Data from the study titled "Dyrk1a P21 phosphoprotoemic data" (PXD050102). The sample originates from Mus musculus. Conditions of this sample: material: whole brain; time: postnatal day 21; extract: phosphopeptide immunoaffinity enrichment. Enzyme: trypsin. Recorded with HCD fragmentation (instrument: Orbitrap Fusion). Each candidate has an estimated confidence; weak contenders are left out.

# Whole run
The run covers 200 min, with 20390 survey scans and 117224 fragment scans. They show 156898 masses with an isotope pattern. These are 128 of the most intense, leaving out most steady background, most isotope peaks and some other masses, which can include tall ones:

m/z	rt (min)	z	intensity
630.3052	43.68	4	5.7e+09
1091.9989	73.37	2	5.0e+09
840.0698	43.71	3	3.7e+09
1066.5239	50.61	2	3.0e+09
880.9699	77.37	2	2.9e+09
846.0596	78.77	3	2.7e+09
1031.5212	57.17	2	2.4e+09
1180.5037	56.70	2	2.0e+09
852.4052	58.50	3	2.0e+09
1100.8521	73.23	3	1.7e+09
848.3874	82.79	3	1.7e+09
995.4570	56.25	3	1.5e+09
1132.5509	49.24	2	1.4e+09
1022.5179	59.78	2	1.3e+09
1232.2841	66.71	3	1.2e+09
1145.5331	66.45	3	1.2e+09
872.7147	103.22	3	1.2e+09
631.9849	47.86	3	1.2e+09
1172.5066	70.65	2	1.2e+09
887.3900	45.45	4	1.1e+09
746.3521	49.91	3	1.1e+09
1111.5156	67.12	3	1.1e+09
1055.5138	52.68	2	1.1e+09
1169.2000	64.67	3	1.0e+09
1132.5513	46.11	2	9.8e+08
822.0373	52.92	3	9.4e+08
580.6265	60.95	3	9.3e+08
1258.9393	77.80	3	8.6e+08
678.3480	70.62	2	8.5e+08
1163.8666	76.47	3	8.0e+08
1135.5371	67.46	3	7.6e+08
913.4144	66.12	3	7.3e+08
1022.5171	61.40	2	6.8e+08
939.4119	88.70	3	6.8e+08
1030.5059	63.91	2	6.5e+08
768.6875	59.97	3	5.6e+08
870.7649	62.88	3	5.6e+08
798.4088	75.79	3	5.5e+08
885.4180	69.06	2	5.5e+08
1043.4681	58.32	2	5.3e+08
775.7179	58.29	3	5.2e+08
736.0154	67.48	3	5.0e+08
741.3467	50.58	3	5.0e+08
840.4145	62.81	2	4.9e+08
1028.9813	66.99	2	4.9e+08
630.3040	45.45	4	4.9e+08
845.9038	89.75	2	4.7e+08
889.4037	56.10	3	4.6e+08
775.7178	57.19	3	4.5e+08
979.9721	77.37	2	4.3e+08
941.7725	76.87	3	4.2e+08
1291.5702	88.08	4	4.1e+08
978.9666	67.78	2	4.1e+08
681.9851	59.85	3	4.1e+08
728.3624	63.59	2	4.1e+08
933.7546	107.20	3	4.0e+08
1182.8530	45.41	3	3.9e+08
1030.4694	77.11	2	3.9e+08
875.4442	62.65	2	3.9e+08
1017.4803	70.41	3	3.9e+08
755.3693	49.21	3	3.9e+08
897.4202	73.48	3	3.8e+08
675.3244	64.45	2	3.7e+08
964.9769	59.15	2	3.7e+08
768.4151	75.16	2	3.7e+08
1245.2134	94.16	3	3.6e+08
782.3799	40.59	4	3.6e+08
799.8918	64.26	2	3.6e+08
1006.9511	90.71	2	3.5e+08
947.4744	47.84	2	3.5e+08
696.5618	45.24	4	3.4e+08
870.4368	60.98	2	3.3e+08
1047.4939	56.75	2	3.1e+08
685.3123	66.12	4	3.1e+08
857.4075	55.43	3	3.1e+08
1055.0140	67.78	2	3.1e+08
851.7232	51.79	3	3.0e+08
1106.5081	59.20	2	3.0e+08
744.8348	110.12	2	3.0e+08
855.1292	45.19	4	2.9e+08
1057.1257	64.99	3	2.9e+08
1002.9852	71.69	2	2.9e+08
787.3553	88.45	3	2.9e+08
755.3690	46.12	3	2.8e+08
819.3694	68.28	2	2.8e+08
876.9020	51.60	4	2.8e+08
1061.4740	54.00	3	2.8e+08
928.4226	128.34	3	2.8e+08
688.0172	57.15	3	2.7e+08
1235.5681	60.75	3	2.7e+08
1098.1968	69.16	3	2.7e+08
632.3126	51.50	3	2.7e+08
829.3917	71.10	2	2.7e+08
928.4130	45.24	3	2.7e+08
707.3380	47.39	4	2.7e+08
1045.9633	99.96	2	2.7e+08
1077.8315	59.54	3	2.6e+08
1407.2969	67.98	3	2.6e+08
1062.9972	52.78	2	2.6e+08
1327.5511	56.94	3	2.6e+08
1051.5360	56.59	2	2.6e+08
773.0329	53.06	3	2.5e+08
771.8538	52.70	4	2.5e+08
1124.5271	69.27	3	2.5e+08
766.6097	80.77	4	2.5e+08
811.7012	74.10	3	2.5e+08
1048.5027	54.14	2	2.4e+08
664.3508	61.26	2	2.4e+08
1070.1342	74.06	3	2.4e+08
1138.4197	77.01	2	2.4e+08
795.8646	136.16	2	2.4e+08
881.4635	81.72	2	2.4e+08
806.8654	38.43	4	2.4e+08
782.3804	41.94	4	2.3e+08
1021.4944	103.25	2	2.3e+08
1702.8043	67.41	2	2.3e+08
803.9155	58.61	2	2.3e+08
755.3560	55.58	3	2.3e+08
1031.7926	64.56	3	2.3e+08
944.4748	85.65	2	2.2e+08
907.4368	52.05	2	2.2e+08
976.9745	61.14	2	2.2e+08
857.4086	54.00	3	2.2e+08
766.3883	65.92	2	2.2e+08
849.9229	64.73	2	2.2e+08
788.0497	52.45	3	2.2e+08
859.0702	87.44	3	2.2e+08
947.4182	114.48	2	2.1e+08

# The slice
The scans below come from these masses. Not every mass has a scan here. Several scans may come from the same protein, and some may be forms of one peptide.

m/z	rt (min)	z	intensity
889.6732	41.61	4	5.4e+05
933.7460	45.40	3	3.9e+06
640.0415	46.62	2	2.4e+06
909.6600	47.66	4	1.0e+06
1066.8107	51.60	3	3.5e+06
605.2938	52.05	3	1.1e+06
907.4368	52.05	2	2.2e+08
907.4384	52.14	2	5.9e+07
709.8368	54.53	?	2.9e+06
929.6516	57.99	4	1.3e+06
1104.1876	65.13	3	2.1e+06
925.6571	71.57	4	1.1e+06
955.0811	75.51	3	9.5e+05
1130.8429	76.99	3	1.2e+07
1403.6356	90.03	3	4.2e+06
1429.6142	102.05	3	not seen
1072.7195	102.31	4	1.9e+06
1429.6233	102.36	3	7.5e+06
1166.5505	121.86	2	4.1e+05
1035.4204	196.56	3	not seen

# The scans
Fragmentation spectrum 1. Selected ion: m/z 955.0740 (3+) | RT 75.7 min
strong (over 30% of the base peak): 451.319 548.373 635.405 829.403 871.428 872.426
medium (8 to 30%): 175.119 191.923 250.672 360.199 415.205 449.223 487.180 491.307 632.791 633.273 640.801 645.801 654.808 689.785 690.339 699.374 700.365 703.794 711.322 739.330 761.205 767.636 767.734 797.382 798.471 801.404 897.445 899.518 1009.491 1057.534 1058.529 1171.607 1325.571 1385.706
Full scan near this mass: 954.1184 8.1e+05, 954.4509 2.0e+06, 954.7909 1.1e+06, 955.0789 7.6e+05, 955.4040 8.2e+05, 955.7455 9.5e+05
Top hit: [+304.2071]-EHEEPTT[+79.9663]S[+79.9663]EMAEETYSPK[+304.2071]
ID confidence: 40%
Runners-up: [+304.2071]-EHEEPT[+79.9663]TS[+79.9663]EMAEETYSPK[+304.2071] (prob. 40%); [+304.2071]-EHEEPT[+79.9663]T[+79.9663]SEMAEETYSPK[+304.2071] (prob. 10%)
Localization is not certain.
Source protein: Insulin-like growth factor-binding protein 5 (Igfbp5, Q07079)
Ion assignments, taking the likeliest candidate: 415.205 -> b4++, 451.319 -> y1, 548.373 -> y2, 635.405 -> y3, 700.365 -> b3, 703.794 -> b9-H3PO4++, 798.471 -> y4, 801.404 -> a4, 829.403 -> b4, 899.518 -> y5, 1009.491 -> b6-H2O

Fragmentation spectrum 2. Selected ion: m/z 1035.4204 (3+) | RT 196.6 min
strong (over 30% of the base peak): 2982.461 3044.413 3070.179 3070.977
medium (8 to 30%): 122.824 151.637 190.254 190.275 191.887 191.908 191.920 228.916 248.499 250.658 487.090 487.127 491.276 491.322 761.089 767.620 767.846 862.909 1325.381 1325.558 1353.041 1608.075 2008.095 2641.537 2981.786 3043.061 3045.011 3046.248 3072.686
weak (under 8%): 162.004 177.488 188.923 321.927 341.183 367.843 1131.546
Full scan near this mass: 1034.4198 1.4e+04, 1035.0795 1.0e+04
Top hit: none found

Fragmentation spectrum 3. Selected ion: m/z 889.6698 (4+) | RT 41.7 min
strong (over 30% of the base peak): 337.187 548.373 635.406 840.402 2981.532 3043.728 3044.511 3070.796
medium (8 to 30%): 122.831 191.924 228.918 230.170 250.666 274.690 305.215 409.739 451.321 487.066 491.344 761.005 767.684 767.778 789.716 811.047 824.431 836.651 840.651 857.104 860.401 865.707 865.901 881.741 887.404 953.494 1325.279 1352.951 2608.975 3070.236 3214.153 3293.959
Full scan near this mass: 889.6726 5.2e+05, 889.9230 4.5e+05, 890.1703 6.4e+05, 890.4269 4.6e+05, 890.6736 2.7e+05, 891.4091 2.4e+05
Top hit: [+304.2071]-IERDSREHEEPTTS[+79.9663]EM[+15.9949]AEETYSPK[+304.2071]
ID confidence: 15%
Runners-up: [+304.2071]-IERDS[+79.9663]REHEEPTTSEM[+15.9949]AEETYSPK[+304.2071] (prob. 15%); [+304.2071]-IERDSREHEEPTT[+79.9663]SEM[+15.9949]AEETYSPK[+304.2071] (prob. 5%); [+304.2071]-IERDSREHEEPT[+79.9663]TSEM[+15.9949]AEETYSPK[+304.2071] (prob. 5%)
Localization is not certain.
Source protein: Insulin-like growth factor-binding protein 5 (Igfbp5, Q07079), if the peptide is right
Ion assignments, taking the likeliest candidate: 274.690 -> y2++, 305.215 -> cleaved tag, 409.739 -> b4++, 451.321 -> y1, 548.373 -> y2, 635.406 -> y3

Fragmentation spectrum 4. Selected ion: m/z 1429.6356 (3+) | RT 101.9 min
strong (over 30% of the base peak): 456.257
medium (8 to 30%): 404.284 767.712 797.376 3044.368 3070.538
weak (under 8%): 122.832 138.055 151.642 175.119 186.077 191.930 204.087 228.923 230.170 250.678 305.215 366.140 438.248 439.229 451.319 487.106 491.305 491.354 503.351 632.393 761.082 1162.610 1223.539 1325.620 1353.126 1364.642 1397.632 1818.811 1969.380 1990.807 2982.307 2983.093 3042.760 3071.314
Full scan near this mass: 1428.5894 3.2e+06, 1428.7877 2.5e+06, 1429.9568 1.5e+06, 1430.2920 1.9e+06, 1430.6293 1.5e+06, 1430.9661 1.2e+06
Top hit: [+304.2071]-VVETQWDVSSAAS[+79.9663]PESPEEC[+57.0215]ARPEEPAS[+79.9663]PEDPPSR
ID confidence: 20%
Runners-up: [+304.2071]-VVETQWDVSSAASPES[+79.9663]PEEC[+57.0215]ARPEEPAS[+79.9663]PEDPPSR (prob. 15%); [+304.2071]-VVETQWDVS[+79.9663]SAASPESPEEC[+57.0215]ARPEEPAS[+79.9663]PEDPPSR (prob. 5%); [+304.2071]-VVETQWDVSS[+79.9663]AASPESPEEC[+57.0215]ARPEEPAS[+79.9663]PEDPPSR (prob. 5%)
Localization is not certain.
Source protein: Kelch repeat and BTB domain-containing protein 11 (Kbtbd11, Q8BNW9), if the peptide is right
Ion assignments, taking the likeliest candidate: 175.119 -> y1, 305.215 -> cleaved tag, 404.284 -> b1, 438.248 -> y4-H2O, 439.229 -> y4-NH3, 456.257 -> y4, 503.351 -> b2, 632.393 -> b3, 797.376 -> y7, 1162.610 -> b7

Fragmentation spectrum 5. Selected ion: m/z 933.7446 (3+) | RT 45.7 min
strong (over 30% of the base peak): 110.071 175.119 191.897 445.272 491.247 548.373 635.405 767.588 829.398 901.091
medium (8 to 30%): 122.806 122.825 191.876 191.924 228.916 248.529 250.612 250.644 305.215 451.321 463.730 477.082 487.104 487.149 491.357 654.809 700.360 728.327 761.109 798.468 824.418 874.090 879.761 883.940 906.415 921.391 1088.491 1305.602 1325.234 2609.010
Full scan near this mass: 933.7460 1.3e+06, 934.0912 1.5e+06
Top hit: [+304.2071]-EHEEPTTSEM[+15.9949]AEET[+79.9663]YSPK[+304.2071]
ID confidence: 30%
Runners-up: [+304.2071]-EHEEPTTS[+79.9663]EM[+15.9949]AEETYSPK[+304.2071] (prob. 30%); [+304.2071]-EHEEPTT[+79.9663]SEM[+15.9949]AEETYSPK[+304.2071] (prob. 15%); [+304.2071]-EHEEPT[+79.9663]TSEM[+15.9949]AEETYSPK[+304.2071] (prob. 10%)
Localization is not certain.
Source protein: Insulin-like growth factor-binding protein 5 (Igfbp5, Q07079)
Ion assignments, taking the likeliest candidate: 110.071 -> imm(H), 305.215 -> cleaved tag, 451.321 -> y1, 463.730 -> b5++, 548.373 -> y2, 635.405 -> y3, 654.809 -> y8++, 700.360 -> b3, 728.327 -> y9++, 798.468 -> y4, 829.398 -> b4, 901.091 -> p-H3PO4+++

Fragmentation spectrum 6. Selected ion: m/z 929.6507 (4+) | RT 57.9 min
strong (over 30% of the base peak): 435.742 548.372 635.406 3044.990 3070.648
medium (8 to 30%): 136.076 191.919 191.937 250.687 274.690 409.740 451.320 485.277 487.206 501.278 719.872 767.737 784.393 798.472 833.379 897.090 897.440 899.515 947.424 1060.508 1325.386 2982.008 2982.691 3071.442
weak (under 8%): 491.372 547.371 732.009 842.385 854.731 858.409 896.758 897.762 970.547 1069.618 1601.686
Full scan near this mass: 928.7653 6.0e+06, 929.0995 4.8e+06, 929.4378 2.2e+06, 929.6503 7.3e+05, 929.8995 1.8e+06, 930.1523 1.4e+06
Top hit: [+304.2071]-IERDS[+79.9663]REHEEPTT[+79.9663]S[+79.9663]EM[+15.9949]AEETYSPK[+304.2071]
ID confidence: 35%
Runners-up: [+304.2071]-IERDS[+79.9663]REHEEPT[+79.9663]TS[+79.9663]EM[+15.9949]AEETYSPK[+304.2071] (prob. 30%); [+304.2071]-IERDS[+79.9663]REHEEPT[+79.9663]T[+79.9663]SEM[+15.9949]AEETYSPK[+304.2071] (prob. 15%)
Localization is not certain.
Source protein: Insulin-like growth factor-binding protein 5 (Igfbp5, Q07079)
Ion assignments, taking the likeliest candidate: 136.076 -> imm(Y), 274.690 -> y2++, 409.740 -> b4++, 451.320 -> y1, 548.372 -> y2, 635.406 -> y3, 719.872 -> b9-H3PO4++, 784.393 -> b10-H3PO4++, 798.472 -> y4, 833.379 -> b10++, 899.515 -> y5

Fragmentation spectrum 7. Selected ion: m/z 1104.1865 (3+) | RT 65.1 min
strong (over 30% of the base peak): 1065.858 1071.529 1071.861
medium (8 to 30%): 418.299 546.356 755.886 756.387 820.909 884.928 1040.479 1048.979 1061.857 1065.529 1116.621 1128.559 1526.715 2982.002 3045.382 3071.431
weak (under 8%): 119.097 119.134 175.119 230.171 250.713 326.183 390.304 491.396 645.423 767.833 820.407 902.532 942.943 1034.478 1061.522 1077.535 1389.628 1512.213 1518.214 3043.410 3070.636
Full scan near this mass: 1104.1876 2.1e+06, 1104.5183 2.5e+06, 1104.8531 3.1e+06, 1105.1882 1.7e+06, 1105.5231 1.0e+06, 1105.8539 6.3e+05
Top hit: [+304.2071]-IQVQEVDGS[+79.9663]SDEEPERPAEASATSAPAR
ID confidence: 55%
Runners-up: [+304.2071]-IQVQEVDGSS[+79.9663]DEEPERPAEASATSAPAR (prob. 35%)
Localization is not certain.
Source protein: Sperm-associated antigen 1 (Spag1, Q80ZX8)
Ion assignments, taking the likeliest candidate: 175.119 -> y1, 326.183 -> y3-NH3, 390.304 -> a1, 418.299 -> b1, 546.356 -> b2, 645.423 -> b3, 755.886 -> y15++, 756.387 -> y15++ isotope, 820.407 -> y16++, 820.909 -> y16++ isotope, 884.928 -> y17++, 902.532 -> b5, 1048.979 -> y21-H3PO4++, 1071.529 -> p-H3PO4+++, 1071.861 -> p-H3PO4+++ isotope, 1116.621 -> b7, 1128.559 -> y12

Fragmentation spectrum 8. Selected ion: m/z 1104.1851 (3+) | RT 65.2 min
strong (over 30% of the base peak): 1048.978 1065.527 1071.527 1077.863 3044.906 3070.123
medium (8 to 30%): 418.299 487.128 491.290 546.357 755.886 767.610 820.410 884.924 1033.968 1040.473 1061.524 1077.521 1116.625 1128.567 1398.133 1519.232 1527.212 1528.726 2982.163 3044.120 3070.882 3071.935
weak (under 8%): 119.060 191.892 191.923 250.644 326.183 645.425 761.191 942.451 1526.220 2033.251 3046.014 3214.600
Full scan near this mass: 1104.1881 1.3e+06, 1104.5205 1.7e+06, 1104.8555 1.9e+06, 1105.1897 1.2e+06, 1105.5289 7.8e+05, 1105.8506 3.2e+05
Top hit: [+304.2071]-IQVQEVDGSS[+79.9663]DEEPERPAEASATSAPAR
ID confidence: 45%
Runners-up: [+304.2071]-IQVQEVDGS[+79.9663]SDEEPERPAEASATSAPAR (prob. 45%)
Localization is not certain.
Source protein: Sperm-associated antigen 1 (Spag1, Q80ZX8)
Ion assignments, taking the likeliest candidate: 326.183 -> y3-NH3, 418.299 -> b1, 546.357 -> b2, 645.425 -> b3, 755.886 -> y15++, 820.410 -> y16++, 884.924 -> y17++, 942.451 -> y18++, 1048.978 -> y21-H3PO4++, 1071.527 -> p-H3PO4+++, 1116.625 -> b7, 1128.567 -> y12, 1398.133 -> y27-H3PO4++

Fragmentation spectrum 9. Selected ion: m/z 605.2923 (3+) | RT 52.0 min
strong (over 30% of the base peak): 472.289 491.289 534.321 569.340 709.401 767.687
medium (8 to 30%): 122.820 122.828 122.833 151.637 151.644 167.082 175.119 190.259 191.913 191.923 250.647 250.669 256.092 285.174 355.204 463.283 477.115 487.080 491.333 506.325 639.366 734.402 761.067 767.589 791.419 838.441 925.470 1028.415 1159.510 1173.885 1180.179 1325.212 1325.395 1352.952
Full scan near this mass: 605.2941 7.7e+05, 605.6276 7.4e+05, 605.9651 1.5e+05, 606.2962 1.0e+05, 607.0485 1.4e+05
Top hit: [+304.2071]-ASAAEGSEAS[+79.9663]PPSLR
ID confidence: 99%
Source protein: Kelch repeat and BTB domain-containing protein 11 (Kbtbd11, Q8BNW9)
Ion assignments: 175.119 -> y1, 285.174 -> y5++, 355.204 -> y7-H3PO4++, 463.283 -> b2, 472.289 -> y4, 506.325 -> a3, 534.321 -> b3, 569.340 -> y5, 709.401 -> y7-H3PO4, 734.402 -> b5, 791.419 -> b6, 838.441 -> y8-H3PO4, 925.470 -> y9-H3PO4

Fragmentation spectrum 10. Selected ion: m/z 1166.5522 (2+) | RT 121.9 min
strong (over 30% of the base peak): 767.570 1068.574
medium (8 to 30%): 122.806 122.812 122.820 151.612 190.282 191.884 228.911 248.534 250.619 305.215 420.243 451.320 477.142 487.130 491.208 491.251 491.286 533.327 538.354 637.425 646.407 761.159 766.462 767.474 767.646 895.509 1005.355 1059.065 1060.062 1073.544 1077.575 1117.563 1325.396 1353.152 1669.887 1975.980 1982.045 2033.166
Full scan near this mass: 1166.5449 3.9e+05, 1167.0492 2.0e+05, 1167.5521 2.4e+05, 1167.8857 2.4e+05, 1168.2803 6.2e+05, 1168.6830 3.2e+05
Top hit: [+304.2071]-DLLS[+79.9663]NEDS[+79.9663]VEEVSK[+304.2071]
ID confidence: 99%
Source protein: Sodium-dependent neutral amino acid transporter B(0)AT2 (Slc6a15, Q8BG16)
Ion assignments: 305.215 -> cleaved tag, 420.243 -> b1, 451.320 -> y1, 533.327 -> b2, 538.354 -> y2, 637.425 -> y3, 646.407 -> b3, 766.462 -> y4, 895.509 -> y5, 1073.544 -> b7-H3PO4, 1117.563 -> p-H3PO4++

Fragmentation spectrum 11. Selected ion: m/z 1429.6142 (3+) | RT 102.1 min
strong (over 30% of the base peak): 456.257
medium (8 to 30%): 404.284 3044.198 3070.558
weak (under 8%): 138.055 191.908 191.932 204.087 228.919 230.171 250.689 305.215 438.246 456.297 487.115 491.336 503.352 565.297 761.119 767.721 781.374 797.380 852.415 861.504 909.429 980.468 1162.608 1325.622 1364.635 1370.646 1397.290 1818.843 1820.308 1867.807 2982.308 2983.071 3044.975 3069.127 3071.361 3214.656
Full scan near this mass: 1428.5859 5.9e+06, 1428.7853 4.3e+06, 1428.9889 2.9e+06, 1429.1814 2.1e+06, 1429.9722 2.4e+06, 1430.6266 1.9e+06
Top hit: [+304.2071]-VVETQWDVSSAAS[+79.9663]PESPEEC[+57.0215]ARPEEPAS[+79.9663]PEDPPSR
ID confidence: 20%
Runners-up: [+304.2071]-VVETQWDVSSAASPES[+79.9663]PEEC[+57.0215]ARPEEPAS[+79.9663]PEDPPSR (prob. 15%); [+304.2071]-VVETQWDVS[+79.9663]SAASPESPEEC[+57.0215]ARPEEPAS[+79.9663]PEDPPSR (prob. 5%); [+304.2071]-VVETQWDVSS[+79.9663]AASPESPEEC[+57.0215]ARPEEPAS[+79.9663]PEDPPSR (prob. 5%)
Localization is not certain.
Source protein: Kelch repeat and BTB domain-containing protein 11 (Kbtbd11, Q8BNW9), if the peptide is right
Ion assignments, taking the likeliest candidate: 305.215 -> cleaved tag, 404.284 -> b1, 438.246 -> y4-H2O, 456.257 -> y4, 503.352 -> b2, 797.380 -> y7, 861.504 -> b5, 1162.608 -> b7

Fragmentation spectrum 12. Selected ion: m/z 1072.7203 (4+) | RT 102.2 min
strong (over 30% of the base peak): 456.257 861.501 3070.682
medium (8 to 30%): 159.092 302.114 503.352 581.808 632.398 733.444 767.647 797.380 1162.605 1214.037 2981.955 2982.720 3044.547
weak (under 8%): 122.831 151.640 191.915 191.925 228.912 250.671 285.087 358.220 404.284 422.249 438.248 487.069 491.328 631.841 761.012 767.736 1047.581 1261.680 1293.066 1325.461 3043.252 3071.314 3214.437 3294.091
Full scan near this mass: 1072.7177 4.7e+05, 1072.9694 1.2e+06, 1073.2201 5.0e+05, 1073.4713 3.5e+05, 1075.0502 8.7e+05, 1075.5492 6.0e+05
Top hit: [+304.2071]-VVETQWDVSSAAS[+79.9663]PESPEEC[+57.0215]ARPEEPAS[+79.9663]PEDPPSR with an M+1 precursor
ID confidence: 30%
Runners-up: [+304.2071]-VVETQWDVSSAASPES[+79.9663]PEEC[+57.0215]ARPEEPAS[+79.9663]PEDPPSR with an M+1 precursor (prob. 25%); [+304.2071]-VVETQWDVSS[+79.9663]AASPESPEEC[+57.0215]ARPEEPAS[+79.9663]PEDPPSR with an M+1 precursor (prob. 10%); [+304.2071]-VVETQWDVS[+79.9663]SAASPESPEEC[+57.0215]ARPEEPAS[+79.9663]PEDPPSR with an M+1 precursor (prob. 10%)
Localization is not certain.
Source protein: Kelch repeat and BTB domain-containing protein 11 (Kbtbd11, Q8BNW9), if the peptide is right
Ion assignments, taking the likeliest candidate: 159.092 -> imm(W), 302.114 -> internal-WD, 404.284 -> b1, 438.248 -> y4-H2O, 456.257 -> y4, 503.352 -> b2, 632.398 -> b3, 733.444 -> b4, 797.380 -> y7, 861.501 -> b5, 1047.581 -> b6, 1162.605 -> b7, 1261.680 -> b8

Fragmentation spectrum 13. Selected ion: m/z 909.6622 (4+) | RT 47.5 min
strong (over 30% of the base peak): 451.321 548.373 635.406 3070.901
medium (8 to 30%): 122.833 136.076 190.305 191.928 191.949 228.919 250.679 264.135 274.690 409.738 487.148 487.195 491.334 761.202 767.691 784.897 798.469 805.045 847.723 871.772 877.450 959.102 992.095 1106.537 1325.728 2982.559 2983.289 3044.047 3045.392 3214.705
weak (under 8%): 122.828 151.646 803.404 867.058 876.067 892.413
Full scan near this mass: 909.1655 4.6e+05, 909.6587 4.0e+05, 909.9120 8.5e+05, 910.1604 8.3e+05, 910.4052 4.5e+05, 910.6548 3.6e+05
Top hit: [+304.2071]-IERDS[+79.9663]REHEEPTTS[+79.9663]EM[+15.9949]AEETYSPK[+304.2071]
ID confidence: 10%
Runners-up: [+304.2071]-IERDSREHEEPTT[+79.9663]S[+79.9663]EM[+15.9949]AEETYSPK[+304.2071] (prob. 10%); [+304.2071]-IERDSREHEEPTTS[+79.9663]EM[+15.9949]AEET[+79.9663]YSPK[+304.2071] (prob. 10%); [+304.2071]-IERDSREHEEPT[+79.9663]TS[+79.9663]EM[+15.9949]AEETYSPK[+304.2071] (prob. 5%)
Localization is not certain.
Source protein: Insulin-like growth factor-binding protein 5 (Igfbp5, Q07079), if the peptide is right
Ion assignments, taking the likeliest candidate: 136.076 -> imm(Y), 274.690 -> y2++, 409.738 -> b4++, 451.321 -> y1, 548.373 -> y2, 635.406 -> y3, 798.469 -> y4

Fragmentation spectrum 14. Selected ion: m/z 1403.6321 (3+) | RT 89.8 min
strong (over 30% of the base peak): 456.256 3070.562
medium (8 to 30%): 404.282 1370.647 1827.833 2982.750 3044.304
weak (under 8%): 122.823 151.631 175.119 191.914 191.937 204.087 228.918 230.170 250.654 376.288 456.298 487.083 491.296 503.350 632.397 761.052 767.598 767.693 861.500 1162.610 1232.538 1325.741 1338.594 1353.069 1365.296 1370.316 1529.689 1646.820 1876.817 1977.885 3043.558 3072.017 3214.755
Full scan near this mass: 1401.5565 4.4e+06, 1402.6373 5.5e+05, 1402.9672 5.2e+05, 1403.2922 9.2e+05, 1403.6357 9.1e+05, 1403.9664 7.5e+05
Top hit: [+304.2071]-VVETQWDVSSAASPESPEEC[+57.0215]ARPEEPAS[+79.9663]PEDPPSR with an M+2 precursor
ID confidence: 30%
Runners-up: [+304.2071]-VVETQWDVSSAAS[+79.9663]PESPEEC[+57.0215]ARPEEPASPEDPPSR with an M+2 precursor (prob. 15%); [+304.2071]-VVETQWDVSSAASPES[+79.9663]PEEC[+57.0215]ARPEEPASPEDPPSR with an M+2 precursor (prob. 10%)
Localization is not certain.
Source protein: Kelch repeat and BTB domain-containing protein 11 (Kbtbd11, Q8BNW9), if the peptide is right
Ion assignments, taking the likeliest candidate: 175.119 -> y1, 376.288 -> a1, 404.282 -> b1, 456.256 -> y4, 503.350 -> b2, 632.397 -> b3, 861.500 -> b5, 1162.610 -> b7, 1370.316 -> p-H3PO4+++, 1370.647 -> p-H3PO4+++ isotope, 1529.689 -> b25-NH3++, 1646.820 -> b13-H2O

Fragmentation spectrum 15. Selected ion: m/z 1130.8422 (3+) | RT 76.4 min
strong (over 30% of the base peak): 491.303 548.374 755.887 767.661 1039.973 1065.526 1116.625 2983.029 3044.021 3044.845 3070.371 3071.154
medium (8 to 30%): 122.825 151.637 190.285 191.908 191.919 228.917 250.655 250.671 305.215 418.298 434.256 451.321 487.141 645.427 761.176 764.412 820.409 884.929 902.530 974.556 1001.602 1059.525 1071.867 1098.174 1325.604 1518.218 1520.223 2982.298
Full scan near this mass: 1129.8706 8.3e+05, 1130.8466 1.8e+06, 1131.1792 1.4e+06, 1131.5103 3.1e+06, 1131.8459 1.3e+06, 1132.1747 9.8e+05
Top hit: [+304.2071]-IQVQEVDGS[+79.9663]S[+79.9663]DEEPERPAEASATSAPAR
ID confidence: 90%
Source protein: Sperm-associated antigen 1 (Spag1, Q80ZX8)
Ion assignments: 305.215 -> cleaved tag, 418.298 -> b1, 645.427 -> b3, 755.887 -> y15++, 820.409 -> y16++, 884.929 -> y17++, 902.530 -> b5, 1001.602 -> b6, 1116.625 -> b7

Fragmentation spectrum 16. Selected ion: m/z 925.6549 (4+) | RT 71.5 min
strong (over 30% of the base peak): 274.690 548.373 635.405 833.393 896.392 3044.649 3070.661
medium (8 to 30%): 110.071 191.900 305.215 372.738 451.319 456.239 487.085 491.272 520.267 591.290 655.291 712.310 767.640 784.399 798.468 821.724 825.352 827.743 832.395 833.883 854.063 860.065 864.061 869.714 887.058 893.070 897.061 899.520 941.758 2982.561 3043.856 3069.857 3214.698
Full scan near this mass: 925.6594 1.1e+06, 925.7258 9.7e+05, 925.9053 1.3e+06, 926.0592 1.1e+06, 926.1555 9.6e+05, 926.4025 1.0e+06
Top hit: [+304.2071]-IERDS[+79.9663]REHEEPTT[+79.9663]S[+79.9663]EMAEETYSPK[+304.2071]
ID confidence: 35%
Runners-up: [+304.2071]-IERDS[+79.9663]REHEEPT[+79.9663]TS[+79.9663]EMAEETYSPK[+304.2071] (prob. 30%); [+304.2071]-IERDS[+79.9663]REHEEPT[+79.9663]T[+79.9663]SEMAEETYSPK[+304.2071] (prob. 15%)
Localization is not certain.
Source protein: Insulin-like growth factor-binding protein 5 (Igfbp5, Q07079), if the peptide is right
Ion assignments, taking the likeliest candidate: 110.071 -> imm(H), 274.690 -> y2++, 305.215 -> cleaved tag, 451.319 -> y1, 548.373 -> y2, 635.405 -> y3, 784.399 -> b10-H3PO4++, 798.468 -> y4, 899.520 -> y5

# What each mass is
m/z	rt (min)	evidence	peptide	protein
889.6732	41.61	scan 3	[+304.2071]-IERDSREHEEPTTS[+79.9663]EM[+15.9949]AEETYSPK[+304.2071] (only a guess)	Igfbp5, if the peptide is right
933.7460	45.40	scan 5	[+304.2071]-EHEEPTTSEM[+15.9949]AEET[+79.9663]YSPK[+304.2071] (site uncertain)	Igfbp5
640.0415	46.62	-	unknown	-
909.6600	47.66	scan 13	[+304.2071]-IERDS[+79.9663]REHEEPTTS[+79.9663]EM[+15.9949]AEETYSPK[+304.2071] (only a guess)	Igfbp5, if the peptide is right
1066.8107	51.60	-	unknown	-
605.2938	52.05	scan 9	[+304.2071]-ASAAEGSEAS[+79.9663]PPSLR	Kbtbd11
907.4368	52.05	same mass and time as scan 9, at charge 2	[+304.2071]-ASAAEGSEAS[+79.9663]PPSLR	Kbtbd11
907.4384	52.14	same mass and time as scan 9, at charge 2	[+304.2071]-ASAAEGSEAS[+79.9663]PPSLR	Kbtbd11
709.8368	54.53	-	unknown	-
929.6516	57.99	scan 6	[+304.2071]-IERDS[+79.9663]REHEEPTT[+79.9663]S[+79.9663]EM[+15.9949]AEETYSPK[+304.2071] (site uncertain)	Igfbp5
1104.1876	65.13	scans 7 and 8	[+304.2071]-IQVQEVDGS[+79.9663]SDEEPERPAEASATSAPAR (site uncertain)	Spag1
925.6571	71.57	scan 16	[+304.2071]-IERDS[+79.9663]REHEEPTT[+79.9663]S[+79.9663]EMAEETYSPK[+304.2071] (only a guess)	Igfbp5, if the peptide is right
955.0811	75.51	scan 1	[+304.2071]-EHEEPTT[+79.9663]S[+79.9663]EMAEETYSPK[+304.2071] (site uncertain)	Igfbp5
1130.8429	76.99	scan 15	[+304.2071]-IQVQEVDGS[+79.9663]S[+79.9663]DEEPERPAEASATSAPAR	Spag1
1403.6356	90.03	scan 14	[+304.2071]-VVETQWDVSSAASPESPEEC[+57.0215]ARPEEPAS[+79.9663]PEDPPSR with an M+2 precursor (only a guess)	Kbtbd11, if the peptide is right
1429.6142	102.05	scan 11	[+304.2071]-VVETQWDVSSAAS[+79.9663]PESPEEC[+57.0215]ARPEEPAS[+79.9663]PEDPPSR (only a guess)	Kbtbd11, if the peptide is right
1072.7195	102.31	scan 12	[+304.2071]-VVETQWDVSSAAS[+79.9663]PESPEEC[+57.0215]ARPEEPAS[+79.9663]PEDPPSR with an M+1 precursor (only a guess)	Kbtbd11, if the peptide is right
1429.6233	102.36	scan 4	[+304.2071]-VVETQWDVSSAAS[+79.9663]PESPEEC[+57.0215]ARPEEPAS[+79.9663]PEDPPSR (only a guess)	Kbtbd11, if the peptide is right
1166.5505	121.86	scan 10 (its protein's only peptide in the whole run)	[+304.2071]-DLLS[+79.9663]NEDS[+79.9663]VEEVSK[+304.2071]	Slc6a15 (rests on one peptide)
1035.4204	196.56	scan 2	unknown	-

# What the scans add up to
- Scans 1, 5 and 6: 2 peptides of Insulin-like growth factor-binding protein 5 (Igfbp5, Q07079). These scans cover residues 111-134 of its 271 residues. Scans 3, 13 and 16 may belong here too.